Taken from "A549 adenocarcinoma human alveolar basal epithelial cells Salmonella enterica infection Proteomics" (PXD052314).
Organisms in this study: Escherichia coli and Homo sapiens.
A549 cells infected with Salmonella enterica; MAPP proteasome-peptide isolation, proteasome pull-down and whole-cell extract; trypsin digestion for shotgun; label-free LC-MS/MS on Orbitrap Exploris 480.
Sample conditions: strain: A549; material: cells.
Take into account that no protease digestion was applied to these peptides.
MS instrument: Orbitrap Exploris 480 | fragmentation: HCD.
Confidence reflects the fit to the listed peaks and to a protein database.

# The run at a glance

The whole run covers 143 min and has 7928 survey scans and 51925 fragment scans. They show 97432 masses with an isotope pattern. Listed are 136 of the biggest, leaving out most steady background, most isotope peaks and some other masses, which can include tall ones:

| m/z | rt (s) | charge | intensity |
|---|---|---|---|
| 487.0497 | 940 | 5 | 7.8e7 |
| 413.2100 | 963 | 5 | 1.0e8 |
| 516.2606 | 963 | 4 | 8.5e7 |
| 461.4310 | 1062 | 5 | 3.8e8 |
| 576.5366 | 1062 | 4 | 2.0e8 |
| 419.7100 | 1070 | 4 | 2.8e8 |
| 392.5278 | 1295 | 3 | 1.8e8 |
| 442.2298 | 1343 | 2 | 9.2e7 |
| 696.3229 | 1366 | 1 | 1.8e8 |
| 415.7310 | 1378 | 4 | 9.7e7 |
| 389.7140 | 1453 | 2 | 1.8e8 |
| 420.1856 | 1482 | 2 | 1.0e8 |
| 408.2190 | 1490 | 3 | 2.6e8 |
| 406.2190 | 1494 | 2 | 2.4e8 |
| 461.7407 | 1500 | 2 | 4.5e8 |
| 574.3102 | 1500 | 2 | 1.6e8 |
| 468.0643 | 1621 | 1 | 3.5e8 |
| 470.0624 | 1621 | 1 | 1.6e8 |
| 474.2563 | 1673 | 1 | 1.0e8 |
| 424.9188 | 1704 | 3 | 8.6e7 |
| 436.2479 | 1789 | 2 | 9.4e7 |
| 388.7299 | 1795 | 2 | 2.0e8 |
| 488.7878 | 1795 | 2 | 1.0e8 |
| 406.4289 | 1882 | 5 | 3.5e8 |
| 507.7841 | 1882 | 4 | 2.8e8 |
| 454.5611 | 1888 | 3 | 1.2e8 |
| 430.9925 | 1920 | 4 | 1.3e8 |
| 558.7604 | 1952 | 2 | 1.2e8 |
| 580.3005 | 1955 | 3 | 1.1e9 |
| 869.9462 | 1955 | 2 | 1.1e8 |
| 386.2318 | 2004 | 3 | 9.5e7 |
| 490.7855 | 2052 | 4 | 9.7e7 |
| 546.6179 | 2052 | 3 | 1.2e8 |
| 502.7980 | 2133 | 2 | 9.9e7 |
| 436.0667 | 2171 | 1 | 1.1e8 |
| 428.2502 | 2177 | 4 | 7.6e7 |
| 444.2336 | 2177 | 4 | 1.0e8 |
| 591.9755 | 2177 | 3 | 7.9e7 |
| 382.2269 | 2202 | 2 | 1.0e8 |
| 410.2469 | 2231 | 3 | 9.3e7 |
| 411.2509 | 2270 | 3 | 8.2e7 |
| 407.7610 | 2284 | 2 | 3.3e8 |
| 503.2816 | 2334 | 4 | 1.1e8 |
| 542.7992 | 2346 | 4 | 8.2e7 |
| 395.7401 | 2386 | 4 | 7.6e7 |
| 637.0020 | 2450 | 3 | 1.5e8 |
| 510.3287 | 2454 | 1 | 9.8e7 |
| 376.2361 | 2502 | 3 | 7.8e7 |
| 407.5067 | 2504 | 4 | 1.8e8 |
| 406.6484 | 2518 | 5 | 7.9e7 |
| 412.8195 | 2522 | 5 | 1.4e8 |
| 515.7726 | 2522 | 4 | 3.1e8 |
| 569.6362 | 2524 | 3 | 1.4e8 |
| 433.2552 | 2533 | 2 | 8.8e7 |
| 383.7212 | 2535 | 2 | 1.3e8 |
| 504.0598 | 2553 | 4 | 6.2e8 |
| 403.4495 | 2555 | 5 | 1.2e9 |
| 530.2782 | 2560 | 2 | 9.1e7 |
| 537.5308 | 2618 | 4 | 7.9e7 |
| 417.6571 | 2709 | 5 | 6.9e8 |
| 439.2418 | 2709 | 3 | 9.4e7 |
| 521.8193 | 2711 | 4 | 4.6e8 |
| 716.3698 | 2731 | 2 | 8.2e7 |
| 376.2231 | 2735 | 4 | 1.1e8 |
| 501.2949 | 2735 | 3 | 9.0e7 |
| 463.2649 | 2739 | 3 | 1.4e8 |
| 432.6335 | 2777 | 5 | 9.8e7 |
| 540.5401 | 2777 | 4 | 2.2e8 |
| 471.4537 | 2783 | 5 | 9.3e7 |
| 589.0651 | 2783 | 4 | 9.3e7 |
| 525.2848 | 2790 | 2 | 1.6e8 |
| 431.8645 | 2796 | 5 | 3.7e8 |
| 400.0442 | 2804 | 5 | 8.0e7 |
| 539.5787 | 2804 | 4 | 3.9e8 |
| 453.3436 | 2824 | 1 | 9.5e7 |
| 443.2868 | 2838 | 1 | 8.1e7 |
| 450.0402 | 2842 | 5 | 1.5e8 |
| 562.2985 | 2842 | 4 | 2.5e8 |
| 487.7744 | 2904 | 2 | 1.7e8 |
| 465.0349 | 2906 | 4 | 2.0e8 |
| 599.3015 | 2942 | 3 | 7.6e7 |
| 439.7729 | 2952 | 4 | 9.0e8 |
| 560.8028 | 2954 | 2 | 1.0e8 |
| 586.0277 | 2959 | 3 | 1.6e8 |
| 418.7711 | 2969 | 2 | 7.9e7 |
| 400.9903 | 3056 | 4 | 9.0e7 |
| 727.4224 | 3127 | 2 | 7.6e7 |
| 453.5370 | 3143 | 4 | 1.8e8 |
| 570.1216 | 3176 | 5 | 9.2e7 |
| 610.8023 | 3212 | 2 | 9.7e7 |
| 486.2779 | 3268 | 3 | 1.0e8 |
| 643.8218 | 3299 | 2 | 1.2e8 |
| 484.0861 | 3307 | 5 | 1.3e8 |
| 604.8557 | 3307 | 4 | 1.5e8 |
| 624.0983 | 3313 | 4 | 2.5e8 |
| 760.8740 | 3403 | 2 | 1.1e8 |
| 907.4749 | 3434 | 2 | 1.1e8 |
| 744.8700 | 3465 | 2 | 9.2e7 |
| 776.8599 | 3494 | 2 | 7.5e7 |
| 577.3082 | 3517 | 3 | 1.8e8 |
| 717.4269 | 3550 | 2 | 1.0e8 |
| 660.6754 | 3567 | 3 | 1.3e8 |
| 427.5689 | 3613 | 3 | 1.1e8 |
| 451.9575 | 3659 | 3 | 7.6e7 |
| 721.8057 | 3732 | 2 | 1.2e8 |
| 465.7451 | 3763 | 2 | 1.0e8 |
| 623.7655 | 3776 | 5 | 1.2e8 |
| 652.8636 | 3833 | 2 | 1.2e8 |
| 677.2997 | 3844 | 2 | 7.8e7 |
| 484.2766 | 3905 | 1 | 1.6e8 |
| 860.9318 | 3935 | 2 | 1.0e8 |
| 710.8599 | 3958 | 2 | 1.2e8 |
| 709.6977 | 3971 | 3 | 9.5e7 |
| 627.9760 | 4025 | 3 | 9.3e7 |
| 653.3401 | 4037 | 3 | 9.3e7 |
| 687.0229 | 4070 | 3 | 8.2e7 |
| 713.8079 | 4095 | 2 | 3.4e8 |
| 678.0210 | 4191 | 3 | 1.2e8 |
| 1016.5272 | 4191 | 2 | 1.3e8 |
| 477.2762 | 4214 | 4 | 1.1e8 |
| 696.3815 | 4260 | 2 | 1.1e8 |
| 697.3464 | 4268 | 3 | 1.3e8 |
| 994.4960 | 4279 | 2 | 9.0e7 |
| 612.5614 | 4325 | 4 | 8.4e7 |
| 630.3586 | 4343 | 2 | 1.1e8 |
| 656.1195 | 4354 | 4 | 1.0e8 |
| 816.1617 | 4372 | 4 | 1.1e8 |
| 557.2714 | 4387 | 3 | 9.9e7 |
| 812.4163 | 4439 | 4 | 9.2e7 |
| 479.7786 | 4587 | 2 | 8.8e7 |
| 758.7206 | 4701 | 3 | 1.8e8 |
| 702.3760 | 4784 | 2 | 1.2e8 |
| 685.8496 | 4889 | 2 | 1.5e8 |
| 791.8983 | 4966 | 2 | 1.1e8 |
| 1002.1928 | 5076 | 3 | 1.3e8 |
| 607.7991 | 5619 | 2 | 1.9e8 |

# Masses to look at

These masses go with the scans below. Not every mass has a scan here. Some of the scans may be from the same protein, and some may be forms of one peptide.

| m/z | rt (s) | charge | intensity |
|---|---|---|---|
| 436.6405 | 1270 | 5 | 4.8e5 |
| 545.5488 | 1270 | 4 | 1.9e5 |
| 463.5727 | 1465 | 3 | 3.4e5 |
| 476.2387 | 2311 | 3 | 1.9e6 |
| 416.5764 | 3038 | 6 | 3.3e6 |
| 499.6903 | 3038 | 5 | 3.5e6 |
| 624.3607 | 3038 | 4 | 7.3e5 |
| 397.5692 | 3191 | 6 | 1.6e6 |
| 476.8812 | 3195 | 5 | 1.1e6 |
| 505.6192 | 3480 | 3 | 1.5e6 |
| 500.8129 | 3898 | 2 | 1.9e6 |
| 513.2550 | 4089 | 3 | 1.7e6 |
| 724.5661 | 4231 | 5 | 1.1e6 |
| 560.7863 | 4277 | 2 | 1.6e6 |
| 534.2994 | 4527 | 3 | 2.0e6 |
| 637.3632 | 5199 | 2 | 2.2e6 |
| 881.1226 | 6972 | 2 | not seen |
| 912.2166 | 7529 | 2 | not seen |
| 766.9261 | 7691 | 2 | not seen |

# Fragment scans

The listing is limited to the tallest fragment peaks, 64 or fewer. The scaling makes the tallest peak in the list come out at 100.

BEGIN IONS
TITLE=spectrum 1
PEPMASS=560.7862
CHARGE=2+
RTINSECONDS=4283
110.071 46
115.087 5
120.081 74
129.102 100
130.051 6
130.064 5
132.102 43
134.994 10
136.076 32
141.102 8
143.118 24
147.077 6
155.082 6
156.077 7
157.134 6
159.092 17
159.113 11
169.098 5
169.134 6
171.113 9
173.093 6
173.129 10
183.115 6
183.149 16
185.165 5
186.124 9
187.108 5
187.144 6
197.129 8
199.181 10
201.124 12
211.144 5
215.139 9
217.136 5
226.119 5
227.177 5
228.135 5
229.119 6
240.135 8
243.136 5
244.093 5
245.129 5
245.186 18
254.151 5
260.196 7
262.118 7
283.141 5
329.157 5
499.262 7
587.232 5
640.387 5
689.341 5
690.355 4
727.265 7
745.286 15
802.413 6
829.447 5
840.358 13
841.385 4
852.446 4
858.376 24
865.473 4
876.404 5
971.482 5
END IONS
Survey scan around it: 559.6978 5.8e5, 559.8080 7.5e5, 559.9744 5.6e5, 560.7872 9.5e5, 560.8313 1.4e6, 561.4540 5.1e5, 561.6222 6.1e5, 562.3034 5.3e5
Assignment: none found

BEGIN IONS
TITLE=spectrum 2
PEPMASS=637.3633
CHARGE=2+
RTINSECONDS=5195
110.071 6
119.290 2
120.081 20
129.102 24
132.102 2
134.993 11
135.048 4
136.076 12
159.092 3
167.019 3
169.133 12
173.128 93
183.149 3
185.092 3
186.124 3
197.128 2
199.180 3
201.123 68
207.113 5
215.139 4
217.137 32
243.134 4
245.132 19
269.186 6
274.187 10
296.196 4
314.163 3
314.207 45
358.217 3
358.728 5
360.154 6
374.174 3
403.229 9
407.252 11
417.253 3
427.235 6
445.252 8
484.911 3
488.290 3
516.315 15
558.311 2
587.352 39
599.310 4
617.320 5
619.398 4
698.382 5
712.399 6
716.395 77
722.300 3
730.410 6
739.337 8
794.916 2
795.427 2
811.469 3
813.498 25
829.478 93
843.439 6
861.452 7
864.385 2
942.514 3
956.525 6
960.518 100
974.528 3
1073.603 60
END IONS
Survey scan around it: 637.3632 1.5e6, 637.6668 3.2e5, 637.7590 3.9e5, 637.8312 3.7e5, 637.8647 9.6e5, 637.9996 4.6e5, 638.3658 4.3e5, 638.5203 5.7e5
Assignment: SIIMLEALERV
Match confidence: confident
Marked peaks: 173.128 is a(2), 201.123 is b(2), 215.139 is int LE-28, 217.137 is int IM-28, 243.134 is int LE, 245.132 is int IM, 274.187 is y(2), 296.196 is b(3)-18, 314.207 is b(3), 358.217 is int IIM, 374.174 is int MLE, 403.229 is y(3), 417.253 is a(4), 427.235 is b(4)-18, 445.252 is b(4), 516.315 is y(4), 587.352 is y(5), 698.382 is y(6)-18, 716.395 is y(6), 811.469 is y(7)-18, 829.478 is y(7), 942.514 is y(8)-18, 960.518 is y(8), 1073.603 is y(9)

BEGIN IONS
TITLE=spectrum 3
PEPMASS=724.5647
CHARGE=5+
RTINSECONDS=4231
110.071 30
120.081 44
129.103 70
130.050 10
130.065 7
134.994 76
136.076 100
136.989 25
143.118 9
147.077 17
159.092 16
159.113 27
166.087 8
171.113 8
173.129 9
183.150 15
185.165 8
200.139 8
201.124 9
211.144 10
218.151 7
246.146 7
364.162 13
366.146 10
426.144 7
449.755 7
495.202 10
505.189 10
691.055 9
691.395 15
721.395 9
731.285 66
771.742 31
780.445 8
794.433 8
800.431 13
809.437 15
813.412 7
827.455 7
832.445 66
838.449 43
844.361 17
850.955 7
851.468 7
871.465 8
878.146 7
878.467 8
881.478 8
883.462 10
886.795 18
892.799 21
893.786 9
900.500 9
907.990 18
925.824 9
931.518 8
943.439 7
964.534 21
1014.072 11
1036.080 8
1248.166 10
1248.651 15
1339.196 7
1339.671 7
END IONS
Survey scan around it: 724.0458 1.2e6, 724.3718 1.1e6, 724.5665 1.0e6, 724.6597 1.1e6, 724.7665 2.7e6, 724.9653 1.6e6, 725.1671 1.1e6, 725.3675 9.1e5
Assignment: no confident match

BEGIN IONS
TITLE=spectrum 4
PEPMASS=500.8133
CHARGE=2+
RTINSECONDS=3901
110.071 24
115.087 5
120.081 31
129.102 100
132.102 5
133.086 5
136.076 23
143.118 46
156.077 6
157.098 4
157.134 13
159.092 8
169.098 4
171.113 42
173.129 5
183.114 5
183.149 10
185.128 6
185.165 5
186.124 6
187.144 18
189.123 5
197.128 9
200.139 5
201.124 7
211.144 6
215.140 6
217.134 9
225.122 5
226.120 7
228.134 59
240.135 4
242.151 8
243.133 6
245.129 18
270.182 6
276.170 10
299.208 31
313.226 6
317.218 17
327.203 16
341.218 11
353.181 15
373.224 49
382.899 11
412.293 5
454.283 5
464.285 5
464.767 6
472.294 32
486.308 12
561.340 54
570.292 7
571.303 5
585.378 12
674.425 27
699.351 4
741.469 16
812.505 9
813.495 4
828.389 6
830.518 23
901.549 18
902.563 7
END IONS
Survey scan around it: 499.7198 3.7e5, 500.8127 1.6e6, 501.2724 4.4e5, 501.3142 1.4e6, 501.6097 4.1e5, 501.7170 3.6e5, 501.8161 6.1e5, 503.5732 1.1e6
Assignment: VAGVLPFKVA
Match confidence: confident
Marked peaks: 120.081 is imm F, 143.118 is a(2), 171.113 is b(2), 189.123 is y(2), 200.139 is a(3), 228.134 is b(3), 270.182 is int GVL, 299.208 is y(3)-18, 317.218 is y(3), 327.203 is b(4), 341.218 is int AGVL, 373.224 is int PFK, 464.285 is y(4), 472.294 is int PFKV, 486.308 is int LPFK, 561.340 is y(5), 674.425 is y(6), 812.505 is b(8), 813.495 is y(8)-17, 830.518 is y(8), 901.549 is y(9)

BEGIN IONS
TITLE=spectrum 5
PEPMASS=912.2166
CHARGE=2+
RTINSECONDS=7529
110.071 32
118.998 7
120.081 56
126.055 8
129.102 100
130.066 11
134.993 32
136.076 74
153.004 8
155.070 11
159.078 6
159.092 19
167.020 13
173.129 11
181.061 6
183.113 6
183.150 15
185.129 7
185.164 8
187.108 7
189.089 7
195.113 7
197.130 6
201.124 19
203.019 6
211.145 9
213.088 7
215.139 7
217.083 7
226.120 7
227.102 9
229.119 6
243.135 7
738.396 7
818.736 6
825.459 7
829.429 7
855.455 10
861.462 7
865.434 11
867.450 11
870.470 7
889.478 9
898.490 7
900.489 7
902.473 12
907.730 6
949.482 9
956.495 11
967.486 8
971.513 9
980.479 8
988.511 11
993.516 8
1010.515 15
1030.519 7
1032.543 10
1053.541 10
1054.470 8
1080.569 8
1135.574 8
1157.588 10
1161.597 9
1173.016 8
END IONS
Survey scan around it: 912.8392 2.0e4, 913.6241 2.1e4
Assignment: no confident match

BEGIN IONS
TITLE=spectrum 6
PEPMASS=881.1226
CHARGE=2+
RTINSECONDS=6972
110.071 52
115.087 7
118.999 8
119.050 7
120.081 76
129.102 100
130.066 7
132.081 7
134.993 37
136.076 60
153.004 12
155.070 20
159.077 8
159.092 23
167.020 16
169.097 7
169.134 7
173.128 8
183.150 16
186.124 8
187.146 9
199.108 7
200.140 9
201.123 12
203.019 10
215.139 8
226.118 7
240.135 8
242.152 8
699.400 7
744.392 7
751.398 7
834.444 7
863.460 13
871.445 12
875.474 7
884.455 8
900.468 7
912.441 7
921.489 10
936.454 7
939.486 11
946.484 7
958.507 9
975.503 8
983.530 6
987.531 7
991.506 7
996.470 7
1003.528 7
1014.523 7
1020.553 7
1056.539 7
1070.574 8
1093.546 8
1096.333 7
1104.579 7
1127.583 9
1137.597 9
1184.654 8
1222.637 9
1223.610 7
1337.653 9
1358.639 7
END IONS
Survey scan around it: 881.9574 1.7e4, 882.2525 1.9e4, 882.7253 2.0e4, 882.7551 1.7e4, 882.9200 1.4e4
Assignment: not identified

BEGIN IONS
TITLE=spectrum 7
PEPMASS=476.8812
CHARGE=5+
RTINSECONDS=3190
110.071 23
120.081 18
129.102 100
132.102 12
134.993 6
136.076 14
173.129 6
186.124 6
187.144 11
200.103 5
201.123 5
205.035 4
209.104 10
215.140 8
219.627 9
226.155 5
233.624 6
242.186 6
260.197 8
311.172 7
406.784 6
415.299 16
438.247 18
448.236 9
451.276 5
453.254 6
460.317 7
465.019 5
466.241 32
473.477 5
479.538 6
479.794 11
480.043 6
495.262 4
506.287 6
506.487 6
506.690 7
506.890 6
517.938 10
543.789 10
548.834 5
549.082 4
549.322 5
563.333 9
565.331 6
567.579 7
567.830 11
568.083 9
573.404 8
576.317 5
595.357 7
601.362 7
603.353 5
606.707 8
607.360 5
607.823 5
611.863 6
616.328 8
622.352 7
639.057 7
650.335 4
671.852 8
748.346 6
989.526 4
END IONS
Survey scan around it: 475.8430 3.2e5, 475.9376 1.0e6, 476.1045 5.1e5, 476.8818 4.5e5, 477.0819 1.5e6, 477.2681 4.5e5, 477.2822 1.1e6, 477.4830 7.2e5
Assignment: [+42.0106]-SKAHPPELKKFMDKKLSLKL
Match confidence: fairly confident
Marked peaks: 110.071 is imm H, 120.081 is imm F, 132.102 is y(1), 187.144 is y(3)^2+, 233.624 is b(4)^2+, 242.186 is y(2)-18, 260.197 is y(2), 311.172 is b(3)-18, 406.784 is y(7)-17^2+, 415.299 is y(7)^2+, 438.247 is a(4), 448.236 is b(4)-18, 460.317 is y(4), 466.241 is b(4), 473.477 is precursor-17^5+, 517.938 is b(13)^3+, 565.331 is int PPELK, 573.404 is y(5), 603.353 is y(10)-17^2+, 606.707 is y(15)^3+, 611.863 is y(10)^2+, 639.057 is y(16)^3+

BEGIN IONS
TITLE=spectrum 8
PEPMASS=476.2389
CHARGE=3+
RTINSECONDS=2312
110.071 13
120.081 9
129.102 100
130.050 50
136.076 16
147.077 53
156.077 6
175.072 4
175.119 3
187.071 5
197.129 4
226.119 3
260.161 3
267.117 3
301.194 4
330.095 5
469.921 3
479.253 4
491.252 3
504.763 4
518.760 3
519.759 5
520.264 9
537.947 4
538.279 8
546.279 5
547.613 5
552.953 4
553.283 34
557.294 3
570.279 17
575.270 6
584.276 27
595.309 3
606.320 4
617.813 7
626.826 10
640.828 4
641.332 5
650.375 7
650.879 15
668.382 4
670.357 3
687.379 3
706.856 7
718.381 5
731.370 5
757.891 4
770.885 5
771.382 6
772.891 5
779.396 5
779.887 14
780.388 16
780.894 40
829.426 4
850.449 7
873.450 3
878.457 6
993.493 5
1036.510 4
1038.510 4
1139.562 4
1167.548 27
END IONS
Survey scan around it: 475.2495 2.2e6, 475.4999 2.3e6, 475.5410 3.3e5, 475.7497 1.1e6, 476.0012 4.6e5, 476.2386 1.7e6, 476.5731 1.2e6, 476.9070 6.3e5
Assignment: SSDKRLYMGEIQ
Match confidence: confident
Marked peaks: 130.050 is y(1)-17, 136.076 is imm Y, 147.077 is y(1), 175.072 is b(2), 260.161 is y(2), 491.252 is b(8)^2+, 519.759 is b(9)^2+, 575.270 is b(10)-18^2+, 584.276 is b(10)^2+, 617.813 is y(10)-18^2+, 626.826 is y(10)^2+, 640.828 is b(11)^2+, 641.332 is b(11)^2+ isotope, 670.357 is b(6)-17, 687.379 is b(6), 850.449 is b(7), 1038.510 is b(9), 1139.562 is a(10), 1167.548 is b(10)

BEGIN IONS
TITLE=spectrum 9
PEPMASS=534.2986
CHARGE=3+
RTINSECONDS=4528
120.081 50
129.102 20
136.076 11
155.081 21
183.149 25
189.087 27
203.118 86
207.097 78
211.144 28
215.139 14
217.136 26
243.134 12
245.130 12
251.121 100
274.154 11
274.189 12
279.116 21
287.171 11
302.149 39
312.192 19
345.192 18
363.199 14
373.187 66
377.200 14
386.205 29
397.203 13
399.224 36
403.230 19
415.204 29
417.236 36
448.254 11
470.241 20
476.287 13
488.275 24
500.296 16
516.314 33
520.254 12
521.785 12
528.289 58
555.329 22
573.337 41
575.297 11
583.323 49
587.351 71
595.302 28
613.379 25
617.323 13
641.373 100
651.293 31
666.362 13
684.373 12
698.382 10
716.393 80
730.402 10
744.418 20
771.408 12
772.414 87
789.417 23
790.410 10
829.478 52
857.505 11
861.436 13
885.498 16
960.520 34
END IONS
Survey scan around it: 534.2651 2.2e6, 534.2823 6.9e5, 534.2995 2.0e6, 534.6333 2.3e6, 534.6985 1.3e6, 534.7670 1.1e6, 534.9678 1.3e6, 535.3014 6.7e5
Compared with scan 2, this peptide measures about 327.16 Da heavier. Shared peaks include scan 2's y(2), y(3), y(4), y(5), y(6), y(7) and y(8). Shifted by that mass: scan 2's b(2) to 528.289 (b(5) here), b(3) to 641.373 (b(6) here), b(4) to 772.414 (b(7) here).
Assignment: RGNSIIMLEALERV
Match confidence: confident
Marked peaks: 274.189 is y(2), 386.205 is y(3)-17, 403.230 is y(3), 415.204 is b(4), 500.296 is a(5), 516.314 is y(4), 528.289 is b(5), 587.351 is y(5), 613.379 is a(6), 641.373 is b(6), 698.382 is y(6)-18, 716.393 is y(6), 744.418 is a(7), 772.414 is b(7), 829.478 is y(7), 857.505 is a(8), 885.498 is b(8), 960.520 is y(8)
Probable co-eluting peptide: FMPGFAPLTS, 2+, precursor 534.27. Ions: 207.097 is y(2), 279.116 is b(2), 417.236 is y(4), 488.275 is y(5), 651.293 is b(6), 789.417 is y(8), 861.436 is b(8)

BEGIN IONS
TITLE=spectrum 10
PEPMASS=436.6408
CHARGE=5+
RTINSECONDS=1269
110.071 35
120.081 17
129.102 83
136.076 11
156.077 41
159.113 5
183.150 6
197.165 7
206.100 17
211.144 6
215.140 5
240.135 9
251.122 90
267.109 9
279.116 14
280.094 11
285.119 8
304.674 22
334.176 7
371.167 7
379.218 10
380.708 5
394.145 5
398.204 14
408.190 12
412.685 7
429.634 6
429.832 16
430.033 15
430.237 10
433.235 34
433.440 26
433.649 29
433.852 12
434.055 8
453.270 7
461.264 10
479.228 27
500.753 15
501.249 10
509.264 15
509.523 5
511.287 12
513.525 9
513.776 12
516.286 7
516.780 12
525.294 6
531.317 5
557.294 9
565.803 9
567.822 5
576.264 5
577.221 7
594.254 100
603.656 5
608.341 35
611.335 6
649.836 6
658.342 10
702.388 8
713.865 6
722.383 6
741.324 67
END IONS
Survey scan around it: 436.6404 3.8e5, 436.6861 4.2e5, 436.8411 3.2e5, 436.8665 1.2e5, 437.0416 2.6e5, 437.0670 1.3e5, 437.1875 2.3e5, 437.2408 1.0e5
Assignment: KIESHRHELQGQKPLLEH
Match confidence: confident
Marked peaks: 110.071 is imm H, 156.077 is y(1), 267.109 is y(2)-18, 285.119 is y(2), 304.674 is y(5)^2+, 398.204 is y(3), 433.235 is precursor-17^5+, 433.440 is precursor-17^5+ isotope, 453.270 is int PLLE, 461.264 is y(8)^2+, 500.753 is b(8)-17^2+, 509.264 is b(8)^2+, 511.287 is y(4), 516.286 is y(9)-18^2+, 516.780 is y(9)-17^2+, 525.294 is y(9)^2+, 557.294 is b(9)-17^2+, 565.803 is b(9)^2+, 603.656 is y(15)^3+, 608.341 is y(5), 649.836 is b(11)-17^2+, 658.342 is b(11)^2+, 713.865 is b(12)-17^2+, 722.383 is b(12)^2+

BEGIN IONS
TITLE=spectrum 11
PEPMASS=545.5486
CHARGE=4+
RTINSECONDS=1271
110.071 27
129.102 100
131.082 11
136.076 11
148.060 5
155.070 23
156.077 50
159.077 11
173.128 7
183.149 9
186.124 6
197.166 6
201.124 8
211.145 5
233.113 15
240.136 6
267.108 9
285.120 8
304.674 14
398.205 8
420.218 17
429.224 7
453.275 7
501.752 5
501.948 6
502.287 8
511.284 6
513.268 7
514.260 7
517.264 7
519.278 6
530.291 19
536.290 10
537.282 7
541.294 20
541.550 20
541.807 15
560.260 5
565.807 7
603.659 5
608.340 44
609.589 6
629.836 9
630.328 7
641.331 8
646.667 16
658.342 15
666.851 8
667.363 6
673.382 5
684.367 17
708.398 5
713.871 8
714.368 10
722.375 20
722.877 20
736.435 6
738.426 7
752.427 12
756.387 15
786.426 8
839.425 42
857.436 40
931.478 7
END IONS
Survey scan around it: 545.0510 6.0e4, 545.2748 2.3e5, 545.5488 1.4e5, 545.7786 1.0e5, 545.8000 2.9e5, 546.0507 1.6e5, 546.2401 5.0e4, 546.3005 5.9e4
The same neutral mass as scan 10, at another charge and at about the same time. Shared peaks include scan 10's b(12)^2+, y(1), y(2), y(3), y(4), y(5), y(5)^2+ and y(15)^3+.
Assignment: KIESHRHELQGQKPLLEH
Match confidence: confident
Marked peaks: 110.071 is imm H, 156.077 is y(1), 267.108 is y(2)-18, 285.120 is y(2), 304.674 is y(5)^2+, 398.205 is y(3), 511.284 is y(4), 536.290 is int RHEL, 541.294 is precursor-17^4+, 541.550 is precursor-17^4+ isotope, 565.807 is b(9)^2+, 603.659 is y(15)^3+, 608.340 is y(5), 629.836 is b(10)^2+, 646.667 is y(16)^3+, 658.342 is b(11)^2+, 684.367 is y(17)^3+, 713.871 is b(12)-17^2+, 714.368 is b(12)-17^2+ isotope, 722.375 is b(12)^2+, 722.877 is b(12)^2+ isotope, 736.435 is y(6), 786.426 is b(13)^2+

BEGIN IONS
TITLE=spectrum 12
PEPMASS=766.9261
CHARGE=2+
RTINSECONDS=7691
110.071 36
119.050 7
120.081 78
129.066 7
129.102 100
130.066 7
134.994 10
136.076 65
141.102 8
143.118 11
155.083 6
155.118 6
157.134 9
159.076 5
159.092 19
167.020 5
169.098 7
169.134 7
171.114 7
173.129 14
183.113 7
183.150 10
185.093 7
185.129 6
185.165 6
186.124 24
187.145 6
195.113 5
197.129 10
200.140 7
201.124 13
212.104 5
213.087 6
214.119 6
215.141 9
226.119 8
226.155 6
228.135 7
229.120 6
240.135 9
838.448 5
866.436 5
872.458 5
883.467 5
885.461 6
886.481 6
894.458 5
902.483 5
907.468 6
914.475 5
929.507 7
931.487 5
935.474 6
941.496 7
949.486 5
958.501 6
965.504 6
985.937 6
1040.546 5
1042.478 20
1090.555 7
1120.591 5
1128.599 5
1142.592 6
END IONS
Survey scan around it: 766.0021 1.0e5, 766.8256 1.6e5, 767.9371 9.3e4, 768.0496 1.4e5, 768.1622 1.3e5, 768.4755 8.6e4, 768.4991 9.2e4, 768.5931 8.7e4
Assignment: unassigned

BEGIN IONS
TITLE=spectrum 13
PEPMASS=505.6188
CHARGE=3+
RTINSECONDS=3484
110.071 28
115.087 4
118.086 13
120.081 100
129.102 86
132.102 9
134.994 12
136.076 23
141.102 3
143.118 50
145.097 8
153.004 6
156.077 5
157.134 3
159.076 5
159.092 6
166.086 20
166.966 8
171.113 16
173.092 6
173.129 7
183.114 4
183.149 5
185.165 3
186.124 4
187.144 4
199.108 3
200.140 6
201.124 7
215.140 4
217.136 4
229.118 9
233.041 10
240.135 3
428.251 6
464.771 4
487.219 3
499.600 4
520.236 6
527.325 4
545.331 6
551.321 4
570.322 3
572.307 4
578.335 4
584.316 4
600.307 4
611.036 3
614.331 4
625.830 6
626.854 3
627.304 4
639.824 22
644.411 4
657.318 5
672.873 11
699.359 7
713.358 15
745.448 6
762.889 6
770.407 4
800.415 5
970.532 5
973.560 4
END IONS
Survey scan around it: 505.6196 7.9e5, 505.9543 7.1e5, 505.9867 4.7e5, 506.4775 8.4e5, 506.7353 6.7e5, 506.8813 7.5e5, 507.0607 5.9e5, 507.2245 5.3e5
Assignment: GLGDAKDITVKGLEV
Match confidence: confident
Marked peaks: 118.086 is y(1), 143.118 is a(2), 171.113 is b(2), 200.140 is a(3), 229.118 is y(2)-18, 428.251 is int AKDI, 527.325 is y(5)-18, 545.331 is y(5), 578.335 is y(11)-17^2+, 657.318 is b(7), 672.873 is y(13)^2+, 745.448 is y(7), 770.407 is b(8), 970.532 is b(10), 973.560 is y(9)

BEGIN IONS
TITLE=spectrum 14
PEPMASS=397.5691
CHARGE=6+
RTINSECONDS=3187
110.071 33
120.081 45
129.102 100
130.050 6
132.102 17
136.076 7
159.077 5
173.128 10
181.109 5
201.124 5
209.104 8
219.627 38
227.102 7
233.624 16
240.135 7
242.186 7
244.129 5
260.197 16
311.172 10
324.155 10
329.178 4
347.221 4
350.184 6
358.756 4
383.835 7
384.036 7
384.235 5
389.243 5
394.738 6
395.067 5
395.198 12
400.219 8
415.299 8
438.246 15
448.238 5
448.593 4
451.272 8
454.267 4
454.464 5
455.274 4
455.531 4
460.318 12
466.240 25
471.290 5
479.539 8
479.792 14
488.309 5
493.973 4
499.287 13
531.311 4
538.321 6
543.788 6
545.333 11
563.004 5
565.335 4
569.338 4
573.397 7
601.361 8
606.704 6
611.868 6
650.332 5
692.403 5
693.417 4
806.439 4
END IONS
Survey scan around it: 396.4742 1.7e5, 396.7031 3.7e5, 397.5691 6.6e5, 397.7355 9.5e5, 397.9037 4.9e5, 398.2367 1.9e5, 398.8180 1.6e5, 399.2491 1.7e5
Same neutral mass as scan 7, in a different charge state and at about the same time. Recurring here: that scan's b(4)^2+, y(1), y(2), y(4), y(5), y(7)^2+, y(10)^2+ and y(15)^3+.
Assignment: [+42.0106]-SKAHPPELKKFMDKKLSLKL
Match confidence: confident
Marked peaks: 110.071 is imm H, 120.081 is imm F, 130.050 is b(1), 132.102 is y(1), 233.624 is b(4)^2+, 240.135 is b(2)-18, 242.186 is y(2)-18, 260.197 is y(2), 311.172 is b(3)-18, 324.155 is int PPE, 329.178 is b(3), 395.198 is b(7)^2+, 415.299 is y(7)^2+, 438.246 is a(4), 460.318 is y(4), 466.240 is b(4), 565.335 is int PPELK, 573.397 is y(5), 606.704 is y(15)^3+, 611.868 is y(10)^2+
Probable co-eluting peptide: KDGVVFGVEKL, 3+, precursor 397.56. Ions: 244.129 is b(2), 389.243 is y(3), 400.219 is b(4), 488.309 is y(4), 499.287 is b(5), 545.333 is y(5), 692.403 is y(6)

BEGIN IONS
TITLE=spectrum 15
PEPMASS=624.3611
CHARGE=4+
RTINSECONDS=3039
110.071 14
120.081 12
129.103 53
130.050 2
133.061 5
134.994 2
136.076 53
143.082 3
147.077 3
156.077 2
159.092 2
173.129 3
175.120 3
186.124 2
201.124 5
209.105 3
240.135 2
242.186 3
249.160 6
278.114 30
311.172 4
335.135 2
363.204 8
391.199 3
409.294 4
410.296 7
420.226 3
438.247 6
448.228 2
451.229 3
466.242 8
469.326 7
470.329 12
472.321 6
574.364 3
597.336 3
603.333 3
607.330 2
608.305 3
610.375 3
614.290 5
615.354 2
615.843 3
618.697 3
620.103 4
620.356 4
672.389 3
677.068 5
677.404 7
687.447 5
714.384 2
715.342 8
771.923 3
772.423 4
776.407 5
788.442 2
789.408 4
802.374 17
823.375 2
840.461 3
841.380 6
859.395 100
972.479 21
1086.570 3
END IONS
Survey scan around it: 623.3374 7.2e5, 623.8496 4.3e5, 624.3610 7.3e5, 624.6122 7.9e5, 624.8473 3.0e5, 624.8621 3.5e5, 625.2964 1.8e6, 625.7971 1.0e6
Compared with scan 14, this peptide measures about 114.04 Da heavier. Recurring here: scan 14's b(1) and b(4). Shifted by that mass, divided by the ion's charge: scan 14's y(4) to 574.364 (y(5) here), y(5) to 687.447 (y(6) here), y(7)^2+ to 472.321 (y(8)^2+ here).
Assignment: [+42.0106]-SKAHPPELKKFMDKKLSLKLN
Match confidence: fairly confident
Marked peaks: 110.071 is imm H, 120.081 is imm F, 130.050 is b(1), 133.061 is y(1), 240.135 is b(2)-18, 311.172 is b(3)-18, 438.247 is a(4), 448.228 is b(4)-18, 466.242 is b(4), 472.321 is y(8)^2+, 574.364 is y(5), 603.333 is b(15)^3+, 620.103 is precursor-17^4+, 620.356 is precursor-17^4+ isotope, 677.068 is y(17)^3+, 677.404 is y(17)^3+ isotope, 687.447 is y(6), 776.407 is b(13)^2+, 840.461 is b(14)^2+
Probable co-eluting peptide: GGYIGSTYFER, 2+, precursor 625.30. Ions: 175.120 is y(1), 278.114 is b(3), 391.199 is b(4), 451.229 is y(3), 715.342 is y(5), 802.374 is y(6), 859.395 is y(7), 972.479 is y(8)

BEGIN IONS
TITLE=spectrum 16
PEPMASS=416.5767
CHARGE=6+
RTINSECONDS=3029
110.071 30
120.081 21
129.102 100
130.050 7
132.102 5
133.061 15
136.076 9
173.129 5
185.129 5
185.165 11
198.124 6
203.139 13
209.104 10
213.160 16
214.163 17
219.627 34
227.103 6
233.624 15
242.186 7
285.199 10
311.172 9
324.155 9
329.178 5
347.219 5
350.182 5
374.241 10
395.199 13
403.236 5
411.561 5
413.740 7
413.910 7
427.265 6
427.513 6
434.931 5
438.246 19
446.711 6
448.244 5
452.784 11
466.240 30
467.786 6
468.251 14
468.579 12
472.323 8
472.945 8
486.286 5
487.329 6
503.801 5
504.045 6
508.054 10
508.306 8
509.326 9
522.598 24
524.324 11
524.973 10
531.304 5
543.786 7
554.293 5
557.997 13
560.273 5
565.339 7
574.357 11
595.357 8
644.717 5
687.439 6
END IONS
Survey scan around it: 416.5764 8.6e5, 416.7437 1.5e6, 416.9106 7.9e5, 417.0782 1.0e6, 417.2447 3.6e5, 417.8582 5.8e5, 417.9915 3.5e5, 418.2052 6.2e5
The same neutral mass as scan 15, in a different charge state and at about the same time. The peaks in common include scan 15's b(1), b(4), y(1), y(5), y(6) and y(8)^2+.
Assignment: [+42.0106]-SKAHPPELKKFMDKKLSLKLN
Match confidence: confident
Marked peaks: 110.071 is imm H, 120.081 is imm F, 130.050 is b(1), 133.061 is y(1), 233.624 is b(4)^2+, 311.172 is b(3)-18, 324.155 is int PPE, 329.178 is b(3), 374.241 is y(3), 395.199 is b(7)^2+, 413.740 is precursor-17^6+, 413.910 is precursor-17^6+ isotope, 438.246 is a(4), 466.240 is b(4), 472.323 is y(8)^2+, 487.329 is y(4), 565.339 is int PPELK, 574.357 is y(5), 595.357 is y(10)^2+, 644.717 is y(16)^3+, 687.439 is y(6)

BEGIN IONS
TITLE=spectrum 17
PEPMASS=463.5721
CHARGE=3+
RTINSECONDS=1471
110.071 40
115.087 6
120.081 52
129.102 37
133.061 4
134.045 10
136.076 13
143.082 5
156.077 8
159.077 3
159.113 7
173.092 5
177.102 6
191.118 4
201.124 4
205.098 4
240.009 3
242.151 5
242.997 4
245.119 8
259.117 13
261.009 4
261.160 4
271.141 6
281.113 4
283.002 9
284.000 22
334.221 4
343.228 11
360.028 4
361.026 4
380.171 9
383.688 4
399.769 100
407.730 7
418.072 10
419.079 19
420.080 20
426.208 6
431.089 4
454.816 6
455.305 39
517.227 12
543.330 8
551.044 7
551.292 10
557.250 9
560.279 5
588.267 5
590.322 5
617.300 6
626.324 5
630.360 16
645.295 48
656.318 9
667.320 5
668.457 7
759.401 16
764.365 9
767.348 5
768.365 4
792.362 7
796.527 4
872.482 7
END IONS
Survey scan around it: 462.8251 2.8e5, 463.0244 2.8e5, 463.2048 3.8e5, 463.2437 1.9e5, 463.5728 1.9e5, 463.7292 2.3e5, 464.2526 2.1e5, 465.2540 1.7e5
Assignment: HGAGGHLESPARSL
Match confidence: fairly confident
Marked peaks: 110.071 is imm H, 201.124 is y(2)-18, 259.117 is b(6)^2+, 380.171 is b(5), 517.227 is b(6), 543.330 is y(5), 626.324 is y(13)^2+, 630.360 is y(6), 759.401 is y(7), 872.482 is y(8)

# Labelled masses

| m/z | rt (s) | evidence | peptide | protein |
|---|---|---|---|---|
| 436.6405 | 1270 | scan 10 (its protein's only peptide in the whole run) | KIESHRHELQGQKPLLEH | FAM114A2 (rests on one peptide) |
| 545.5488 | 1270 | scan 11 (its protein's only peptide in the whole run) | KIESHRHELQGQKPLLEH | FAM114A2 (rests on one peptide) |
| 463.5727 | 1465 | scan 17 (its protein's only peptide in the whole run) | HGAGGHLESPARSL | FAAP20 (rests on one peptide) |
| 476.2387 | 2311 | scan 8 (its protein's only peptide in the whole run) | SSDKRLYMGEIQ | SNRNP40 (rests on one peptide) |
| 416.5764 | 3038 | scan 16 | [+42.0106]-SKAHPPELKKFMDKKLSLKLN | SNRPG |
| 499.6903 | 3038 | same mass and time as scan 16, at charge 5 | [+42.0106]-SKAHPPELKKFMDKKLSLKLN | SNRPG |
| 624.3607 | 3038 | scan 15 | [+42.0106]-SKAHPPELKKFMDKKLSLKLN | SNRPG |
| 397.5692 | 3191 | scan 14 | [+42.0106]-SKAHPPELKKFMDKKLSLKL | SNRPG |
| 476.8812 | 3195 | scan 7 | [+42.0106]-SKAHPPELKKFMDKKLSLKL | SNRPG |
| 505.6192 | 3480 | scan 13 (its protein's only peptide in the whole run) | GLGDAKDITVKGLEV | DPH5 (rests on one peptide) |
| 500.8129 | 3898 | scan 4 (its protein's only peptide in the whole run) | VAGVLPFKVA | RTCA (rests on one peptide) |
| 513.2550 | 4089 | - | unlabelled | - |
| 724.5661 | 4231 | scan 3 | unlabelled | - |
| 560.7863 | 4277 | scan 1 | unlabelled | - |
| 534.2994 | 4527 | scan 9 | RGNSIIMLEALERV | SNRPG (or a close relative) |
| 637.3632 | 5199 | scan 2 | SIIMLEALERV | SNRPG (or a close relative) |
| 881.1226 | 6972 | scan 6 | unlabelled | - |
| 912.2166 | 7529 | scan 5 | unlabelled | - |
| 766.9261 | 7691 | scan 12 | unlabelled | - |

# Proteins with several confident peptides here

- Scans 2, 7, 9, 14, 15 and 16: 4 peptides of Small nuclear ribonucleoprotein G (SNRPG, P62308). These scans cover residues 2-22 and 63-76 of its 76 residues. 2 of the peptides could also come from a close relative.